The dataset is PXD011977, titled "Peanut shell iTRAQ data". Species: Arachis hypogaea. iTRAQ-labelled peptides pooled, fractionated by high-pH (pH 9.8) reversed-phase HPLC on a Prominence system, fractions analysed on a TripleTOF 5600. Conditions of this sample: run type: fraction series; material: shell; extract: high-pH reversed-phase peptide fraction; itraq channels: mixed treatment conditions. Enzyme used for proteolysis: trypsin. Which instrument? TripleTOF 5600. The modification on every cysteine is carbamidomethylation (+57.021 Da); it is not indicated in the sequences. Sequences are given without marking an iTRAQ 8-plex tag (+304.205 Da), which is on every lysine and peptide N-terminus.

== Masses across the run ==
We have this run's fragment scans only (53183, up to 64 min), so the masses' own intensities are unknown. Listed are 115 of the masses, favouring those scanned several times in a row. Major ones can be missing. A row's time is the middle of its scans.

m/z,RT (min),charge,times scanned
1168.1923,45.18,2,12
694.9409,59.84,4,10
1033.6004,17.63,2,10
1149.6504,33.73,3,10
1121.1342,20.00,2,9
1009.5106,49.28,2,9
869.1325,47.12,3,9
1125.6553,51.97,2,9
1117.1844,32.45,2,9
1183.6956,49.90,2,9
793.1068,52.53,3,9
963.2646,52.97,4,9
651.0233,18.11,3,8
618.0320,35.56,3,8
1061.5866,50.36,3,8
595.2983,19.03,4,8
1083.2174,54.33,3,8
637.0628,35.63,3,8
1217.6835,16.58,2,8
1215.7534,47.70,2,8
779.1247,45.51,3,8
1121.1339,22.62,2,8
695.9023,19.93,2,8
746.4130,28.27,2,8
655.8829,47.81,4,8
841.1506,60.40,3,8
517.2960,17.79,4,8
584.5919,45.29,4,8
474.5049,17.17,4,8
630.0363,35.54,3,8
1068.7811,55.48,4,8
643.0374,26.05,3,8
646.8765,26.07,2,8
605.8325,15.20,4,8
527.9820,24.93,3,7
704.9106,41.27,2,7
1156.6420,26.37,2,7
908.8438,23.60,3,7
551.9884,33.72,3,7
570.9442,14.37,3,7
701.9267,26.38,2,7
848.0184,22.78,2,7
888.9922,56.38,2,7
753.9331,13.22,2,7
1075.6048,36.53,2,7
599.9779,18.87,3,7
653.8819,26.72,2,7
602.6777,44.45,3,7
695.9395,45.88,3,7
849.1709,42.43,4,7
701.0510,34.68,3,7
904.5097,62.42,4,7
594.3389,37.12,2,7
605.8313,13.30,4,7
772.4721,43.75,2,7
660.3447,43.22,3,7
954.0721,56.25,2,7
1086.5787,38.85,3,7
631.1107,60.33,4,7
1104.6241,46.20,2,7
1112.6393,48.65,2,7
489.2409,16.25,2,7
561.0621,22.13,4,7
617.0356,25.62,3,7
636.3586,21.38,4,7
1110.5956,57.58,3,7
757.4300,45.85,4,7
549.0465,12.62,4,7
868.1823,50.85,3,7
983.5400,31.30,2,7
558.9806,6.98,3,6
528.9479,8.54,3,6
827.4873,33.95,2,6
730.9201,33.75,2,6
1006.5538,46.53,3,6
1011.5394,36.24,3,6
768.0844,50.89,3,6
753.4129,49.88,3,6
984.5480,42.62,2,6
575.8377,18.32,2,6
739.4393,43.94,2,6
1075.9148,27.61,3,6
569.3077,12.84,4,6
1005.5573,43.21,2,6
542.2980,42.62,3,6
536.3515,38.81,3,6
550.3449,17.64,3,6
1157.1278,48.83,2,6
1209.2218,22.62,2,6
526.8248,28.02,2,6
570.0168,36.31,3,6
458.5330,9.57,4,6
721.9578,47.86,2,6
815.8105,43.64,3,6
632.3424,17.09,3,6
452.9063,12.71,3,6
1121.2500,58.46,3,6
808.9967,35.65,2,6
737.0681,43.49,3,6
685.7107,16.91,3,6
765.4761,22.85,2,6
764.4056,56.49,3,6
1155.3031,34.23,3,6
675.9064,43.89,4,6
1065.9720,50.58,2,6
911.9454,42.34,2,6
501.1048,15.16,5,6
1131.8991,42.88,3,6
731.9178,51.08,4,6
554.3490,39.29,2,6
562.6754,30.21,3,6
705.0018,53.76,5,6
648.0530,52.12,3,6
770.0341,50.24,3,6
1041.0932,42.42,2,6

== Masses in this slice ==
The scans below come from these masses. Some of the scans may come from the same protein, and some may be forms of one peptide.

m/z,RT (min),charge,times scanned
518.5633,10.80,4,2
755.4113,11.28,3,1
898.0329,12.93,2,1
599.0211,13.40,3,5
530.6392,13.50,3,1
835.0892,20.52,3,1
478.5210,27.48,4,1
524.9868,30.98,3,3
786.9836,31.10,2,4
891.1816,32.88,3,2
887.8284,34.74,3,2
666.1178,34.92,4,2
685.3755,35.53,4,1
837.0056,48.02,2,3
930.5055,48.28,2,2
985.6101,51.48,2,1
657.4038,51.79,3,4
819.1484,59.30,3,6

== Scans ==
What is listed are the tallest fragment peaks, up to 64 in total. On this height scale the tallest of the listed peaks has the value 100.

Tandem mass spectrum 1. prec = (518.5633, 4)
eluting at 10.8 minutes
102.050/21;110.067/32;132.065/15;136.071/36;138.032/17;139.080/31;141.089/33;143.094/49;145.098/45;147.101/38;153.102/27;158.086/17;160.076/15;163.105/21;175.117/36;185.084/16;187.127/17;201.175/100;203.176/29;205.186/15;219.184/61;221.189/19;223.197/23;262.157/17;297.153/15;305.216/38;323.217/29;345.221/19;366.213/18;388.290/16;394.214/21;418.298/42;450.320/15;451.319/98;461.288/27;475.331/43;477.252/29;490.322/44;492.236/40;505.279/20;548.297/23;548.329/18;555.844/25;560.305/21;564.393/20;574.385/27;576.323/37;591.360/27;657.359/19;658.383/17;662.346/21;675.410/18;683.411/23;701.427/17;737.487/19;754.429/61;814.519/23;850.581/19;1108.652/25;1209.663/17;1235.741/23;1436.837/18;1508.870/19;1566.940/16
Proposed sequence: LKEEQEAAIK, 98%
What each peak is: 451.32: y1, 754.43: b8^2+, 490.32: b3^2+, 418.30: b1, 564.39: y2, 850.58: b2, 1436.84: b7

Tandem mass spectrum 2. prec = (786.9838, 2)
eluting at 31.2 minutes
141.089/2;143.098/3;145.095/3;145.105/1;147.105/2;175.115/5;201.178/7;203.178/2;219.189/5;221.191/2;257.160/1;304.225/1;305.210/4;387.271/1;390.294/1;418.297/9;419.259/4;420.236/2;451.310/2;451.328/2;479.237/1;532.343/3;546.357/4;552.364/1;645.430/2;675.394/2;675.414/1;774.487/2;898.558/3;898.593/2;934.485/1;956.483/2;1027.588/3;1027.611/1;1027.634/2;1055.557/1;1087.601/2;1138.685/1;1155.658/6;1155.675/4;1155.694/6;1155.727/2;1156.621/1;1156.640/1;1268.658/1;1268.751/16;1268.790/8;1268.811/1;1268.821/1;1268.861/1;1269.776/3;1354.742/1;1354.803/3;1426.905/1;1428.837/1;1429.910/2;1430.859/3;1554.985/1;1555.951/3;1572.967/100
Proposed sequence: LQELNNAVLVR, 90%
What each peak is: 418.30: b1, 1155.66: y10, 546.36: b2, 898.56: y8, 1027.59: y9, 675.39: b3, 1087.60: b7, 387.27: y3, 257.16: y2-NH3

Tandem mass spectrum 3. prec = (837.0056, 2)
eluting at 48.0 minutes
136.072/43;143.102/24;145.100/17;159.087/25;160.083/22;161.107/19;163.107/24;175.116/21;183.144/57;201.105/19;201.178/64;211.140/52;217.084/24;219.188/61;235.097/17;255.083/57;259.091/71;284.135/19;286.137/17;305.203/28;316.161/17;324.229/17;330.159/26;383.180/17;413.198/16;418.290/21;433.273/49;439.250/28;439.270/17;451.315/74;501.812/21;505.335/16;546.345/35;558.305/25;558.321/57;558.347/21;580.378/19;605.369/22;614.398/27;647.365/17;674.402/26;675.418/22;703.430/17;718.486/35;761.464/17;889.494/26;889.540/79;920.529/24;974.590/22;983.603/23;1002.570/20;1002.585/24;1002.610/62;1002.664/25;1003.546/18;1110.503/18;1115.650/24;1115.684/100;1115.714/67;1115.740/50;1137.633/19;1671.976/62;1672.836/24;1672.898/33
Proposed sequence: QIQSQLLPILDT, 99%
What each peak is: 1115.68: b7, 558.32: y5, 433.27: b1, 546.35: b2, 889.49: b5, 674.40: b3, 1002.59: b6, 217.08: y2-H2O, 974.59: a6, 235.10: y2

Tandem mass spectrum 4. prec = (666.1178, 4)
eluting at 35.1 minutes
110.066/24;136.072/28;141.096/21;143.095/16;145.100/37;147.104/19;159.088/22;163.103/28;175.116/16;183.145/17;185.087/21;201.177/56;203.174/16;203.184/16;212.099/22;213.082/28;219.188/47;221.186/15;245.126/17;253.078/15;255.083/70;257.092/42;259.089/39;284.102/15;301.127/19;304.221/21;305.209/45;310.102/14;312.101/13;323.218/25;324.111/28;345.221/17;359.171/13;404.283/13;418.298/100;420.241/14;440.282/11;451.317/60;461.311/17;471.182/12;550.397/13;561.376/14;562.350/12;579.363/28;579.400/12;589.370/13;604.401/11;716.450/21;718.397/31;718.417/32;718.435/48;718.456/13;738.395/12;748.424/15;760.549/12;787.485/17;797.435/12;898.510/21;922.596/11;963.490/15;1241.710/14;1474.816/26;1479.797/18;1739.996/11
Proposed sequence: IWNLGSPDPNFTLDAHQK, 90%
What each peak is: 418.30: b1, 451.32: y1, 718.42: b3, 1474.82: y10, 787.49: y4, 963.49: y15-H2O^2+, 562.35: y2-NH3

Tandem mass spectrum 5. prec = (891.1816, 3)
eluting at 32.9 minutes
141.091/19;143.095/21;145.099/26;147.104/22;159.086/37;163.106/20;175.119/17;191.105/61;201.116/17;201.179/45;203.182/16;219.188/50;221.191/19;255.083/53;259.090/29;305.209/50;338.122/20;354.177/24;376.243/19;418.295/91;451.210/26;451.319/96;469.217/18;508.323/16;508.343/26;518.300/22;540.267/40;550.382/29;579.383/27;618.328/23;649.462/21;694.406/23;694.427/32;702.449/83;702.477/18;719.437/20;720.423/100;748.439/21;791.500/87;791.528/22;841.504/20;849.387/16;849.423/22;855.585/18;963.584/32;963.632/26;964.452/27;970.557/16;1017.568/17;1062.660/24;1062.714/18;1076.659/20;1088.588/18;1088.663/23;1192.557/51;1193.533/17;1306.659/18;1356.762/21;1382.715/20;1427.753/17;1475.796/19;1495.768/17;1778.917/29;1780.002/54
Proposed sequence: AVLNPM[Oxidation]AAM[Oxidation]FGGIVGQEVVK, 99%
What each peak is: 451.32: y1, 702.45: b4, 963.58: y6, 550.38: y2, 1062.66: y7, 649.46: y3, 1382.72: b10, 376.24: b1, 1088.59: b8, 1017.57: b7

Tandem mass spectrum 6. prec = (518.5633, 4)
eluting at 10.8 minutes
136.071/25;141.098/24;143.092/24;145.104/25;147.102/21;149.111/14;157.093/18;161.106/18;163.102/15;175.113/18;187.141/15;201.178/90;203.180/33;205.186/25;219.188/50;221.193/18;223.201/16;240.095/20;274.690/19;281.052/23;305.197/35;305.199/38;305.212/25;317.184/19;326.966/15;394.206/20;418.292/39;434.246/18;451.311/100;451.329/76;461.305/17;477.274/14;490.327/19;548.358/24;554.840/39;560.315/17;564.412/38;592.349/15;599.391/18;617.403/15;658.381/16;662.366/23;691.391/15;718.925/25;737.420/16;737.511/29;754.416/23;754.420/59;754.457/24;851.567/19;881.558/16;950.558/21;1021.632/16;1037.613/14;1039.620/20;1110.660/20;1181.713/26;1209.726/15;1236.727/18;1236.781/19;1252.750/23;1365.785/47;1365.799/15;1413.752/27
The same precursor as scan 1 and at about the same time. The peaks in common include that scan's b1, b3^2+, b8^2+ and y1.
Proposed sequence: LKEEQEAAIK, 99%
What each peak is: 451.31: y1, 754.42: b8^2+, 1365.79: b6, 418.29: b1, 554.84: b4^2+, 564.41: y2, 305.21: whole tag, 718.93: b7^2+, 490.33: b3^2+, 1236.73: b5, 691.39: internal KEE

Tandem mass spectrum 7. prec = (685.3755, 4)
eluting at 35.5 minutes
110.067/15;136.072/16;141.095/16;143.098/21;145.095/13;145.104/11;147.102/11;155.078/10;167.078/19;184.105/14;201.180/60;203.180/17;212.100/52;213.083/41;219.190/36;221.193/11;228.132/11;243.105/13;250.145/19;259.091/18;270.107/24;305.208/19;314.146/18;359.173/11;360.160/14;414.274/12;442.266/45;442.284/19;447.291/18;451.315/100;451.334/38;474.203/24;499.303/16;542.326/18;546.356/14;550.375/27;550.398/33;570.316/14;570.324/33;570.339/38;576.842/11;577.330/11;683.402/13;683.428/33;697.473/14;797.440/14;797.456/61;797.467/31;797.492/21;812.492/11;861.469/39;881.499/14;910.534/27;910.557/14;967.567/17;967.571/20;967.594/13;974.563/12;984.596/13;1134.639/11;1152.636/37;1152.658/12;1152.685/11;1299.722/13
Proposed sequence: HGAINLGQGFPNFDGPDFVK, 99%
What each peak is: 451.32: y1, 797.46: b5, 442.27: b1, 1152.64: b9, 570.32: b3, 910.53: b6, 550.38: y2, 270.11: internal DGP, 305.21: whole tag, 250.15: b2^2+, 542.33: a3, 967.57: b7, 1299.72: b10, 243.11: internal GQG, 683.40: b4, 414.27: a1, 1134.64: b9-H2O, 812.49: y4

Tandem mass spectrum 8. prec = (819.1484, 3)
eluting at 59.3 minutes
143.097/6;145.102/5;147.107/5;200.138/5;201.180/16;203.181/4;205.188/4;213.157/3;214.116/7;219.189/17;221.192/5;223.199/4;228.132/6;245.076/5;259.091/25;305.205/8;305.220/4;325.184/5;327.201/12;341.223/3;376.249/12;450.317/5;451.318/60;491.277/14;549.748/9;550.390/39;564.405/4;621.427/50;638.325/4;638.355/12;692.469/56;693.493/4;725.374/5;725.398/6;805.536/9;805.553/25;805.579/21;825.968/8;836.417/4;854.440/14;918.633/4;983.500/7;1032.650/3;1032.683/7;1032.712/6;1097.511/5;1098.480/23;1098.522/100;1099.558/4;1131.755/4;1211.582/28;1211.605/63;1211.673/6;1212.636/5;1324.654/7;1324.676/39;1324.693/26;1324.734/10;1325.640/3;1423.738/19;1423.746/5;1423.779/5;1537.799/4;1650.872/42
Proposed sequence: ADFSEEDLLVNLLAAVK, 99%
What each peak is: 451.32: y1, 692.47: y4, 621.43: y3, 1650.87: b12, 550.39: y2, 1211.58: b8, 805.55: y5, 1098.48: b7, 1423.74: b10, 491.28: b2, 854.44: b5, 376.25: b1, 638.36: b3, 1324.65: b9, 1032.68: y7, 725.37: b4, 245.08: internal ED, 1537.80: b11, 836.42: b5-H2O, 918.63: y6, 1131.76: y8, 341.22: internal NLL

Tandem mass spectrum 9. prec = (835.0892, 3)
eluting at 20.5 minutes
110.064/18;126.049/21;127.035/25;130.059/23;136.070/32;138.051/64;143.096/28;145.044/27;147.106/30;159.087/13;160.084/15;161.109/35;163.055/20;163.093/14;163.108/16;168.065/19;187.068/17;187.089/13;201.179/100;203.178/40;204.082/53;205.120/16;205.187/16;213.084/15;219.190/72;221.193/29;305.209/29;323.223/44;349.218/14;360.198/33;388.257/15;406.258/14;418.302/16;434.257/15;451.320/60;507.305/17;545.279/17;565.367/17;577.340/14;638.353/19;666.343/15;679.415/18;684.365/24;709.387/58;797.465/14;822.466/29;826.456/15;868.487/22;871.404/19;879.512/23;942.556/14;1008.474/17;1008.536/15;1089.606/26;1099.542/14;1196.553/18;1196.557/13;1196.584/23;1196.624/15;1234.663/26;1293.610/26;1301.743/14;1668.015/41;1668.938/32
Proposed sequence: TTMALGESNPPDIDEDLHSR selected as M+1, 85%
What each peak is: 709.39: b4, 822.47: b5, 1293.61: y11, 638.35: b3, 871.40: y7, 1196.55: y10, 507.31: b2, 1008.54: b7, 406.26: b1

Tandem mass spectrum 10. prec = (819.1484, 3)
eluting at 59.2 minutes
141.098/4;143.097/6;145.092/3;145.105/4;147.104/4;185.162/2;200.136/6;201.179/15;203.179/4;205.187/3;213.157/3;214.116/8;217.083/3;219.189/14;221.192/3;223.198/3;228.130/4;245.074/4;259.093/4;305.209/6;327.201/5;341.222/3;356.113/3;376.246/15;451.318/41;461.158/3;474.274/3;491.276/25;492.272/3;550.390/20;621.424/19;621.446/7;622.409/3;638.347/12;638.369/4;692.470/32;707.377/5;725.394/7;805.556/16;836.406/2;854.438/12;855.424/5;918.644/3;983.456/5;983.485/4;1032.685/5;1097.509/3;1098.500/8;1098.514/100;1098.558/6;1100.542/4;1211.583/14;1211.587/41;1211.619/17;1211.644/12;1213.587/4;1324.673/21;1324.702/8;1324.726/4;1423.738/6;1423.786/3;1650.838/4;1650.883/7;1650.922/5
The same precursor as scan 8 and at about the same time. Recurring here: scan 8's b12, y1, y2, y3, y4, y5, y6 and y7.
Proposed sequence: ADFSEEDLLVNLLAAVK, 99%
What each peak is: 451.32: y1, 692.47: y4, 491.28: b2, 1324.67: b9, 550.39: y2, 621.42: y3, 805.56: y5, 376.25: b1, 1211.58: b8, 638.35: b3, 854.44: b5, 1098.50: b7, 725.39: b4, 1423.74: b10, 707.38: b4-H2O, 1032.69: y7, 983.46: b6, 1650.84: b12, 259.09: internal EE, 341.22: internal NLL, 461.16: internal SEED, 918.64: y6, 217.08: internal SE, 836.41: b5-H2O

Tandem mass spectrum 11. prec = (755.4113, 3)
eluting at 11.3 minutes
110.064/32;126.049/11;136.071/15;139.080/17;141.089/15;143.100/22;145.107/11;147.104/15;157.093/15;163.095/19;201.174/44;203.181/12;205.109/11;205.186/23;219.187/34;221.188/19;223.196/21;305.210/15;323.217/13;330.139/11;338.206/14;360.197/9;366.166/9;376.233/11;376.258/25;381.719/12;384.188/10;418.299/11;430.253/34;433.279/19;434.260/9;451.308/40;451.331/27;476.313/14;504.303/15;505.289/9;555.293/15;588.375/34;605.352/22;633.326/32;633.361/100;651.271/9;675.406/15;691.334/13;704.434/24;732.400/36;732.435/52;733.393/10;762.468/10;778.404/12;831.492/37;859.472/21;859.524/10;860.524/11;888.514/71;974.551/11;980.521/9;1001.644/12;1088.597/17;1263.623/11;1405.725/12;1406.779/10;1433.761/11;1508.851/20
Proposed sequence: AGAEVVGISSDDPSSHK, 99%
What each peak is: 633.36: b4, 888.51: b7, 831.49: b6, 588.38: y2, 430.25: y5^2+, 433.28: b2, 504.30: b3, 675.41: y3, 476.31: a3, 338.21: y3^2+, 1405.73: b12, 381.72: y4^2+, 860.52: a7, 1263.62: y9

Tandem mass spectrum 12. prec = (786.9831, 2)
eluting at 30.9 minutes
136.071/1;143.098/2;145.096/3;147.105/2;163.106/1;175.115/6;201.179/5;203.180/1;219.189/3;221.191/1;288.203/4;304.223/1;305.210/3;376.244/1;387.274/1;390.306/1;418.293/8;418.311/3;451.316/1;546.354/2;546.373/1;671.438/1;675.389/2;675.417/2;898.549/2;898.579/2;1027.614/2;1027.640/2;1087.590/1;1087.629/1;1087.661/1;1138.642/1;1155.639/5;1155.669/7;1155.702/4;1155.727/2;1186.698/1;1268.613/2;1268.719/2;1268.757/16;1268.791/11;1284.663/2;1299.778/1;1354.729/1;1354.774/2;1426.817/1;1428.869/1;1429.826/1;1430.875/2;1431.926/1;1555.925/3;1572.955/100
The same precursor as scan 2 and at about the same time. The peaks in common include scan 2's b1, b2, b3, b7, y3, y8 and y10.
Proposed sequence: LQELNNAVLVR, 90%
What each peak is: 418.29: b1, 1155.64: y10, 305.21: whole tag, 898.55: y8, 675.39: b3, 546.35: b2, 1087.59: b7, 1299.78: b9, 390.31: a1, 387.27: y3, 1138.64: y10-NH3

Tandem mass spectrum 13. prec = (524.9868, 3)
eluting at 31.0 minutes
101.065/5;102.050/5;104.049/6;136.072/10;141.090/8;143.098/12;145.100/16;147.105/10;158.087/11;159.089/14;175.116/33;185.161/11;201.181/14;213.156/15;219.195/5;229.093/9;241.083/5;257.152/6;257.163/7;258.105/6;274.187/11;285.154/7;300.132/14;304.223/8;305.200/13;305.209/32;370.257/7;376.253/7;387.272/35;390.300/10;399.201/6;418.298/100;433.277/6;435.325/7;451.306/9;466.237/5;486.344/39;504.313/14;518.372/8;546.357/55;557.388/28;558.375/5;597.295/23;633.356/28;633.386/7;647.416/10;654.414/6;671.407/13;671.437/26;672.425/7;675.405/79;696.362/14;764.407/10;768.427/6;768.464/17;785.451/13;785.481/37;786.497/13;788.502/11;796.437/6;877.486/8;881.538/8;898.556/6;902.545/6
The same neutral mass as scan 12, at another charge and at about the same time. The peaks in common include that scan's b1, b2, b3, y3 and y8.
Proposed sequence: LQELNNAVLVR, 99%
What each peak is: 418.30: b1, 675.41: b3, 546.36: b2, 486.34: y4, 387.27: y3, 175.12: y1, 557.39: y5, 300.13: internal NNA, 785.45: y7, 671.41: y6, 274.19: y2, 390.30: a1, 229.09: internal NN, 881.54: y8-NH3, 257.16: y2-NH3, 898.56: y8, 399.20: internal NNAV, 768.43: y7-NH3

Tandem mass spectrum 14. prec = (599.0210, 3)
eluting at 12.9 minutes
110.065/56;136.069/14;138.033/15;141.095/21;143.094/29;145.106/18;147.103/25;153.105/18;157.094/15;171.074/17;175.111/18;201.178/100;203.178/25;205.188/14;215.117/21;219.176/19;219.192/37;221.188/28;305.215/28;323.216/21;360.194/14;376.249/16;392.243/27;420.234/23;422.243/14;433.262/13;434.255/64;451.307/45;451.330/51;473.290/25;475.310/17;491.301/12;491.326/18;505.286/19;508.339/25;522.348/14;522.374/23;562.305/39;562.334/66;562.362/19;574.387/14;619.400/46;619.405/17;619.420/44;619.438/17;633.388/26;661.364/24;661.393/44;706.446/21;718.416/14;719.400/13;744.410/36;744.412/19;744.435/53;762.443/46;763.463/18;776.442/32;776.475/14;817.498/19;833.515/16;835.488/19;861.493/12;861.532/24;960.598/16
Proposed sequence: EAGVTVVESPAK, 99%
What each peak is: 434.26: b1, 762.44: b5, 661.39: b4, 562.31: b3, 633.39: a4, 706.45: y4, 744.41: b5-H2O, 835.49: y5, 505.29: b2, 619.41: y3, 522.35: y2, 861.49: b6

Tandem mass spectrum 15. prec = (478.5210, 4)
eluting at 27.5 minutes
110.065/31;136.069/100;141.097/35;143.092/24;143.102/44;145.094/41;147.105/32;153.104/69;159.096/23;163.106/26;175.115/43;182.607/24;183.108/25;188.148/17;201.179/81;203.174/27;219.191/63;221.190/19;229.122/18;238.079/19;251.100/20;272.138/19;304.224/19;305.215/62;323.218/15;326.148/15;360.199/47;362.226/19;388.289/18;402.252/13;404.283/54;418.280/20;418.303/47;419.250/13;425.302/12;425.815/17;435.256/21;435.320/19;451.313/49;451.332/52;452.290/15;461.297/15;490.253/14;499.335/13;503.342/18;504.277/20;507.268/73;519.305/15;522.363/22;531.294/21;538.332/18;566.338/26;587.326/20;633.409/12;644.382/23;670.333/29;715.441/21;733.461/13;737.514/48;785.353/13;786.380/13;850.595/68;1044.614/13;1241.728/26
Proposed sequence: LKFEDYFANR, 99%
What each peak is: 507.27: y4, 850.60: b2, 305.22: whole tag, 418.30: b1, 360.20: y3, 670.33: y5, 1241.73: b5, 272.14: y2-NH3, 785.35: y6, 499.34: b3^2+

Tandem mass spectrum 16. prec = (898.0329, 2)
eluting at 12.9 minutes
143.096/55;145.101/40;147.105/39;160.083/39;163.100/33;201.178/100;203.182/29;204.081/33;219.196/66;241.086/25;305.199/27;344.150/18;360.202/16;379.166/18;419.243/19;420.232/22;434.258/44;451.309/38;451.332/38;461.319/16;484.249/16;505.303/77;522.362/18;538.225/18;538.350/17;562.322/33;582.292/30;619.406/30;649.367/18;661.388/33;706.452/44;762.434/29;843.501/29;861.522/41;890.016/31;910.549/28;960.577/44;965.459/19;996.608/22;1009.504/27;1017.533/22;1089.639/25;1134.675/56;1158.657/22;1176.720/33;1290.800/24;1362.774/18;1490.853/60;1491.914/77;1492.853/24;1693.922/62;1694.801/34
The same neutral mass as scan 14, in a different charge state and at about the same time. Recurring here: that scan's b1, b4, b5, y3 and y4.
Proposed sequence: EAGVTVVESPAK, 99%
What each peak is: 505.30: b2, 1134.68: y8, 434.26: b1, 960.58: b7, 706.45: y4, 861.52: b6, 562.32: b3, 661.39: b4, 619.41: y3, 762.43: b5, 843.50: b6-H2O, 1089.64: b8, 1158.66: b9-H2O, 522.36: y2

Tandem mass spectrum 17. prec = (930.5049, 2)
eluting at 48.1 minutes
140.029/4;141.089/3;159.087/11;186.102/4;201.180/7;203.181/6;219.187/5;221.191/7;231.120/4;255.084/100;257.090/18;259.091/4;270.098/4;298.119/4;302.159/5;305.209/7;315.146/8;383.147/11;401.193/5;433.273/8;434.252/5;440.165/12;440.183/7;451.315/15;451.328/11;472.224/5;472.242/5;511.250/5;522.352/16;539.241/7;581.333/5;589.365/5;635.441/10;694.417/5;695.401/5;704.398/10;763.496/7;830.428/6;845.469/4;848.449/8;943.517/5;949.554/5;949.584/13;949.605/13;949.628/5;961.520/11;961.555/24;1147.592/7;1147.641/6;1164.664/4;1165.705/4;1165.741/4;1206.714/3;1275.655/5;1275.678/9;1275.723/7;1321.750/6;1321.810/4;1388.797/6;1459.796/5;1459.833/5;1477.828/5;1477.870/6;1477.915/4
Proposed sequence: unknown

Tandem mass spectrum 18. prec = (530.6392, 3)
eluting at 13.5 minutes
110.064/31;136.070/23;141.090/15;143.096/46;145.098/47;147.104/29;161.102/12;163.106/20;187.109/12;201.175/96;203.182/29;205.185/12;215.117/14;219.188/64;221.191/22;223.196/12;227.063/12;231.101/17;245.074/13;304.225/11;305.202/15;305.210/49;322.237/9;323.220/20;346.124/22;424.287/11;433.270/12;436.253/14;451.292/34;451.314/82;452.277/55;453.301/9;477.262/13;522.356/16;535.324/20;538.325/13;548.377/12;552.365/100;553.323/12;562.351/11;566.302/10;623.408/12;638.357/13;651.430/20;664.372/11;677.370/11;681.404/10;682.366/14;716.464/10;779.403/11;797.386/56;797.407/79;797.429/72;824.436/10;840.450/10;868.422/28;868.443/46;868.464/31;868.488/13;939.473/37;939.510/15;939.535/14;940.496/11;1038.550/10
Proposed sequence: FTEDAAVTK, 99%
What each peak is: 552.37: y2, 451.31: y1, 797.41: b4, 452.28: b1, 305.21: whole tag, 868.44: b5, 939.47: b6, 346.12: internal TED, 651.43: y3, 535.32: b2-H2O, 682.37: b3, 553.32: b2, 424.29: a1, 779.40: b4-H2O, 664.37: b3-H2O, 1038.55: b7

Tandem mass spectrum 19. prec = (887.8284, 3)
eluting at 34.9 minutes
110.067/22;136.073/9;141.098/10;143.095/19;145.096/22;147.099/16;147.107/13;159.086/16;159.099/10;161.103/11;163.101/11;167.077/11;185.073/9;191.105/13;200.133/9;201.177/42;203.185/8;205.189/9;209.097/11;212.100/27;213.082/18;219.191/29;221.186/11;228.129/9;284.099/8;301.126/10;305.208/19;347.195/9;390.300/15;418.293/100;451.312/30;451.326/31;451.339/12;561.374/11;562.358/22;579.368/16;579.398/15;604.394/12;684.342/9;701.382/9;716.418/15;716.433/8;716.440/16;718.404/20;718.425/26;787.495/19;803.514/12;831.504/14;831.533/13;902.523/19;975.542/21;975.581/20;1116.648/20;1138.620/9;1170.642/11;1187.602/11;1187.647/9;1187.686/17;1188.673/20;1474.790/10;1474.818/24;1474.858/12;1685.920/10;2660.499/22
Same neutral mass as scan 4, in a different charge state and at about the same time. Recurring here: that scan's b1, b3, y1 and y10.
Proposed sequence: IWNLGSPDPNFTLDAHQK, 99%
What each peak is: 418.29: b1, 451.31: y1, 718.43: b3, 562.36: y2-NH3, 975.54: b6, 1116.65: y7, 579.37: y2, 390.30: a1, 831.50: b4, 1474.79: y10, 1187.65: b8, 701.38: b3-NH3, 716.43: y3

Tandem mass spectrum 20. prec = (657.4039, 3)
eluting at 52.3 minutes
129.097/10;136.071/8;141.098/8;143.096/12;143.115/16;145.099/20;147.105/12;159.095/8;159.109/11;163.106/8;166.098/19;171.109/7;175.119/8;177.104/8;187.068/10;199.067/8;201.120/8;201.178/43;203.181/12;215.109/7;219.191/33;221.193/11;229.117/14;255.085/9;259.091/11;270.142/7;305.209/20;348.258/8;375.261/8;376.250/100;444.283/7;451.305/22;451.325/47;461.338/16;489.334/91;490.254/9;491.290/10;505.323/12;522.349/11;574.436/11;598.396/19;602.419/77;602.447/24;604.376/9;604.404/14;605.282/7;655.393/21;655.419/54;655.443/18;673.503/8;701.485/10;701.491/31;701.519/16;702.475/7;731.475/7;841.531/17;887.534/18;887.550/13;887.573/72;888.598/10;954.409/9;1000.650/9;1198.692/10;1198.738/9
Proposed sequence: AILVEGLESVGFK, 99%
What each peak is: 376.25: b1, 489.33: b2, 602.42: b3, 655.42: y3, 451.33: y1, 598.40: y2, 461.34: a2, 887.55: b6, 1198.69: b9-H2O, 701.49: b4, 1000.65: b7, 348.26: a1

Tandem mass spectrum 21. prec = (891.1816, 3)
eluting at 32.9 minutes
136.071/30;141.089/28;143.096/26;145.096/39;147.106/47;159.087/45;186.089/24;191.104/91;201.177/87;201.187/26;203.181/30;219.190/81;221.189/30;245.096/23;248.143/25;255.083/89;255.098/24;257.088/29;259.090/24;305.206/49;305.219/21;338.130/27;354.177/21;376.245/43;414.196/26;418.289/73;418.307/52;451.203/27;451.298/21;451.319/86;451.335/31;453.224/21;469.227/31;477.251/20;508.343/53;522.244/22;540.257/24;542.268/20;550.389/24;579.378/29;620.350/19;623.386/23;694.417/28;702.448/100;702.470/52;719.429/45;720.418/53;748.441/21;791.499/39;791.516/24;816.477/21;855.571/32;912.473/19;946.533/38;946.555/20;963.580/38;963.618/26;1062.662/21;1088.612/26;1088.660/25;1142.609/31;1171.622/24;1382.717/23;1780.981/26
Same precursor as scan 5 and at about the same time. Recurring here: scan 5's b4, b8, b10, y1, y2 and y6.
Proposed sequence: AVLNPM[Oxidation]AAM[Oxidation]FGGIVGQEVVK, 90%
What each peak is: 702.45: b4, 451.32: y1, 963.58: y6, 946.53: b6, 1088.61: b8, 550.39: y2, 1382.72: b10, 946.56: y6-NH3

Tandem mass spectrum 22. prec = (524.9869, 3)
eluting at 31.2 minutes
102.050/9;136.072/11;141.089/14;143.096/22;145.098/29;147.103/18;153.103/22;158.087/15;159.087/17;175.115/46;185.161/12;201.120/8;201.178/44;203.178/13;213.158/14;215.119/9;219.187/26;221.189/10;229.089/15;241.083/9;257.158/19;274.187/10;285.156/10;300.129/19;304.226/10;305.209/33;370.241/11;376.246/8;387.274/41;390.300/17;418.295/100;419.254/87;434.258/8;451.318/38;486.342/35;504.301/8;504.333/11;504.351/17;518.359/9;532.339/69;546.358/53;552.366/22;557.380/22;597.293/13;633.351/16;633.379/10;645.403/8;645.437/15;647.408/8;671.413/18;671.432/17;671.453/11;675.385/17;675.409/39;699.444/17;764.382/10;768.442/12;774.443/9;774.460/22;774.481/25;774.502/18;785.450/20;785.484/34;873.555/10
Same precursor as scan 13 and at about the same time. Shared peaks include scan 13's b2, b3, y2, y3, y4, y5, y6 and y7.
Proposed sequence: LQELNNAVLVR, 99%
What each peak is: 418.30: b1, 546.36: b2, 387.27: y3, 675.41: b3, 486.34: y4, 557.38: y5, 785.45: y7, 300.13: internal NNA, 257.16: y2-NH3, 671.41: y6, 390.30: a1, 768.44: y7-NH3, 370.24: y3-NH3, 285.16: internal NAV, 274.19: y2, 518.36: a2, 647.41: a3

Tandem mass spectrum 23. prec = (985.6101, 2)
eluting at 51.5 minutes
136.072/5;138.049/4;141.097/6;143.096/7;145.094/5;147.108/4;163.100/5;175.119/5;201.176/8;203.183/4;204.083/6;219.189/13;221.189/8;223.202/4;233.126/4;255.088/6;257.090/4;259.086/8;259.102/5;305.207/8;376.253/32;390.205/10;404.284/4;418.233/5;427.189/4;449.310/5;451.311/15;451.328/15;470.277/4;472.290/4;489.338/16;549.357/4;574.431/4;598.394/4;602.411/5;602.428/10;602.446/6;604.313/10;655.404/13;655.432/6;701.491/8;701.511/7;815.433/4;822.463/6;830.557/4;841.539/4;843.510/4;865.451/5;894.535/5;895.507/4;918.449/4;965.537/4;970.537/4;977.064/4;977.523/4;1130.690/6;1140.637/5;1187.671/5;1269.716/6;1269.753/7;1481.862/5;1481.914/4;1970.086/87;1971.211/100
The same neutral mass as scan 20, in a different charge state. Shared peaks include scan 20's b1, b2, b3, b4, y2 and y3.
Proposed sequence: AILVEGLESVGFK, 99%
What each peak is: 376.25: b1, 489.34: b2, 451.31: y1, 655.40: y3, 701.49: b4, 1269.72: y9, 602.41: b3, 1140.64: y8, 1481.86: y11, 970.54: y6, 598.39: y2, 574.43: a3, 977.06: prec-NH3^2+

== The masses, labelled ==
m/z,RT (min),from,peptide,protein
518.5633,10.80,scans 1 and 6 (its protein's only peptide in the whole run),LKEEQEAAIK,TPX2 C-terminal domain-containing protein (A0A445BJG4) (rests on one peptide)
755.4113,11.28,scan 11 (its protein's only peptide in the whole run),AGAEVVGISSDDPSSHK,"Peroxiredoxin Q, chloroplastic (A0A445A145) (rests on one peptide)"
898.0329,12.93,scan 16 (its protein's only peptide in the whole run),EAGVTVVESPAK,"Succinate--CoA ligase [ADP-forming] subunit alpha, mitochondrial (A0A444YYS4) (rests on one peptide)"
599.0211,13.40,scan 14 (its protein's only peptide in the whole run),EAGVTVVESPAK,"Succinate--CoA ligase [ADP-forming] subunit alpha, mitochondrial (A0A444YYS4) (rests on one peptide)"
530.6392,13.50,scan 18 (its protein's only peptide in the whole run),FTEDAAVTK,DRBM domain-containing protein (A0A445A937) (rests on one peptide)
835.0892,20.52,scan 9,TTMALGESNPPDIDEDLHSR selected as M+1,a variant or close relative of E1 ubiquitin-activating enzyme (A0A445C6Y4)
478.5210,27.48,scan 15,LKFEDYFANR,E1 ubiquitin-activating enzyme (A0A445C6Y4)
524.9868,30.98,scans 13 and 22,LQELNNAVLVR,E1 ubiquitin-activating enzyme (A0A445C6Y4)
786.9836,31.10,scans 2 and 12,LQELNNAVLVR,E1 ubiquitin-activating enzyme (A0A445C6Y4)
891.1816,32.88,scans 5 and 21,AVLNPM[Oxidation]AAM[Oxidation]FGGIVGQEVVK,E1 ubiquitin-activating enzyme (A0A445C6Y4)
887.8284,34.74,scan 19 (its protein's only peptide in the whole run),IWNLGSPDPNFTLDAHQK,Coatomer subunit beta' (A0A445BQ71) (rests on one peptide)
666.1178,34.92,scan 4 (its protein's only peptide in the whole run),IWNLGSPDPNFTLDAHQK,Coatomer subunit beta' (A0A445BQ71) (rests on one peptide)
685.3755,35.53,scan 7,HGAINLGQGFPNFDGPDFVK,Aminotransferase class I/classII large domain-containing protein (A0A445CA44)
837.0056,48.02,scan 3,QIQSQLLPILDT,Alpha-mannosidase (A0A444XWI3)
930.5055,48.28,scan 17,unknown,-
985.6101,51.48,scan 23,AILVEGLESVGFK,Aminotransferase class I/classII large domain-containing protein (A0A445CA44)
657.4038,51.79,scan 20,AILVEGLESVGFK,Aminotransferase class I/classII large domain-containing protein (A0A445CA44)
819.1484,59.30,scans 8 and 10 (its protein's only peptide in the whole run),ADFSEEDLLVNLLAAVK,Large ribosomal subunit protein uL1c (A0A445A701) (rests on one peptide)

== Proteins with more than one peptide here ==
- Scans 2, 5, 9, 12, 13, 15, 21 and 22: 4 peptides of E1 ubiquitin-activating enzyme (Ahy_A07g032472, A0A445C6Y4) or of its close relatives.
- Scans 7, 20 and 23: 2 peptides of Aminotransferase class I/classII large domain-containing protein (Ahy_A07g033648, A0A445CA44). These scans cover residues 94-113 and 363-375 of its 453 residues.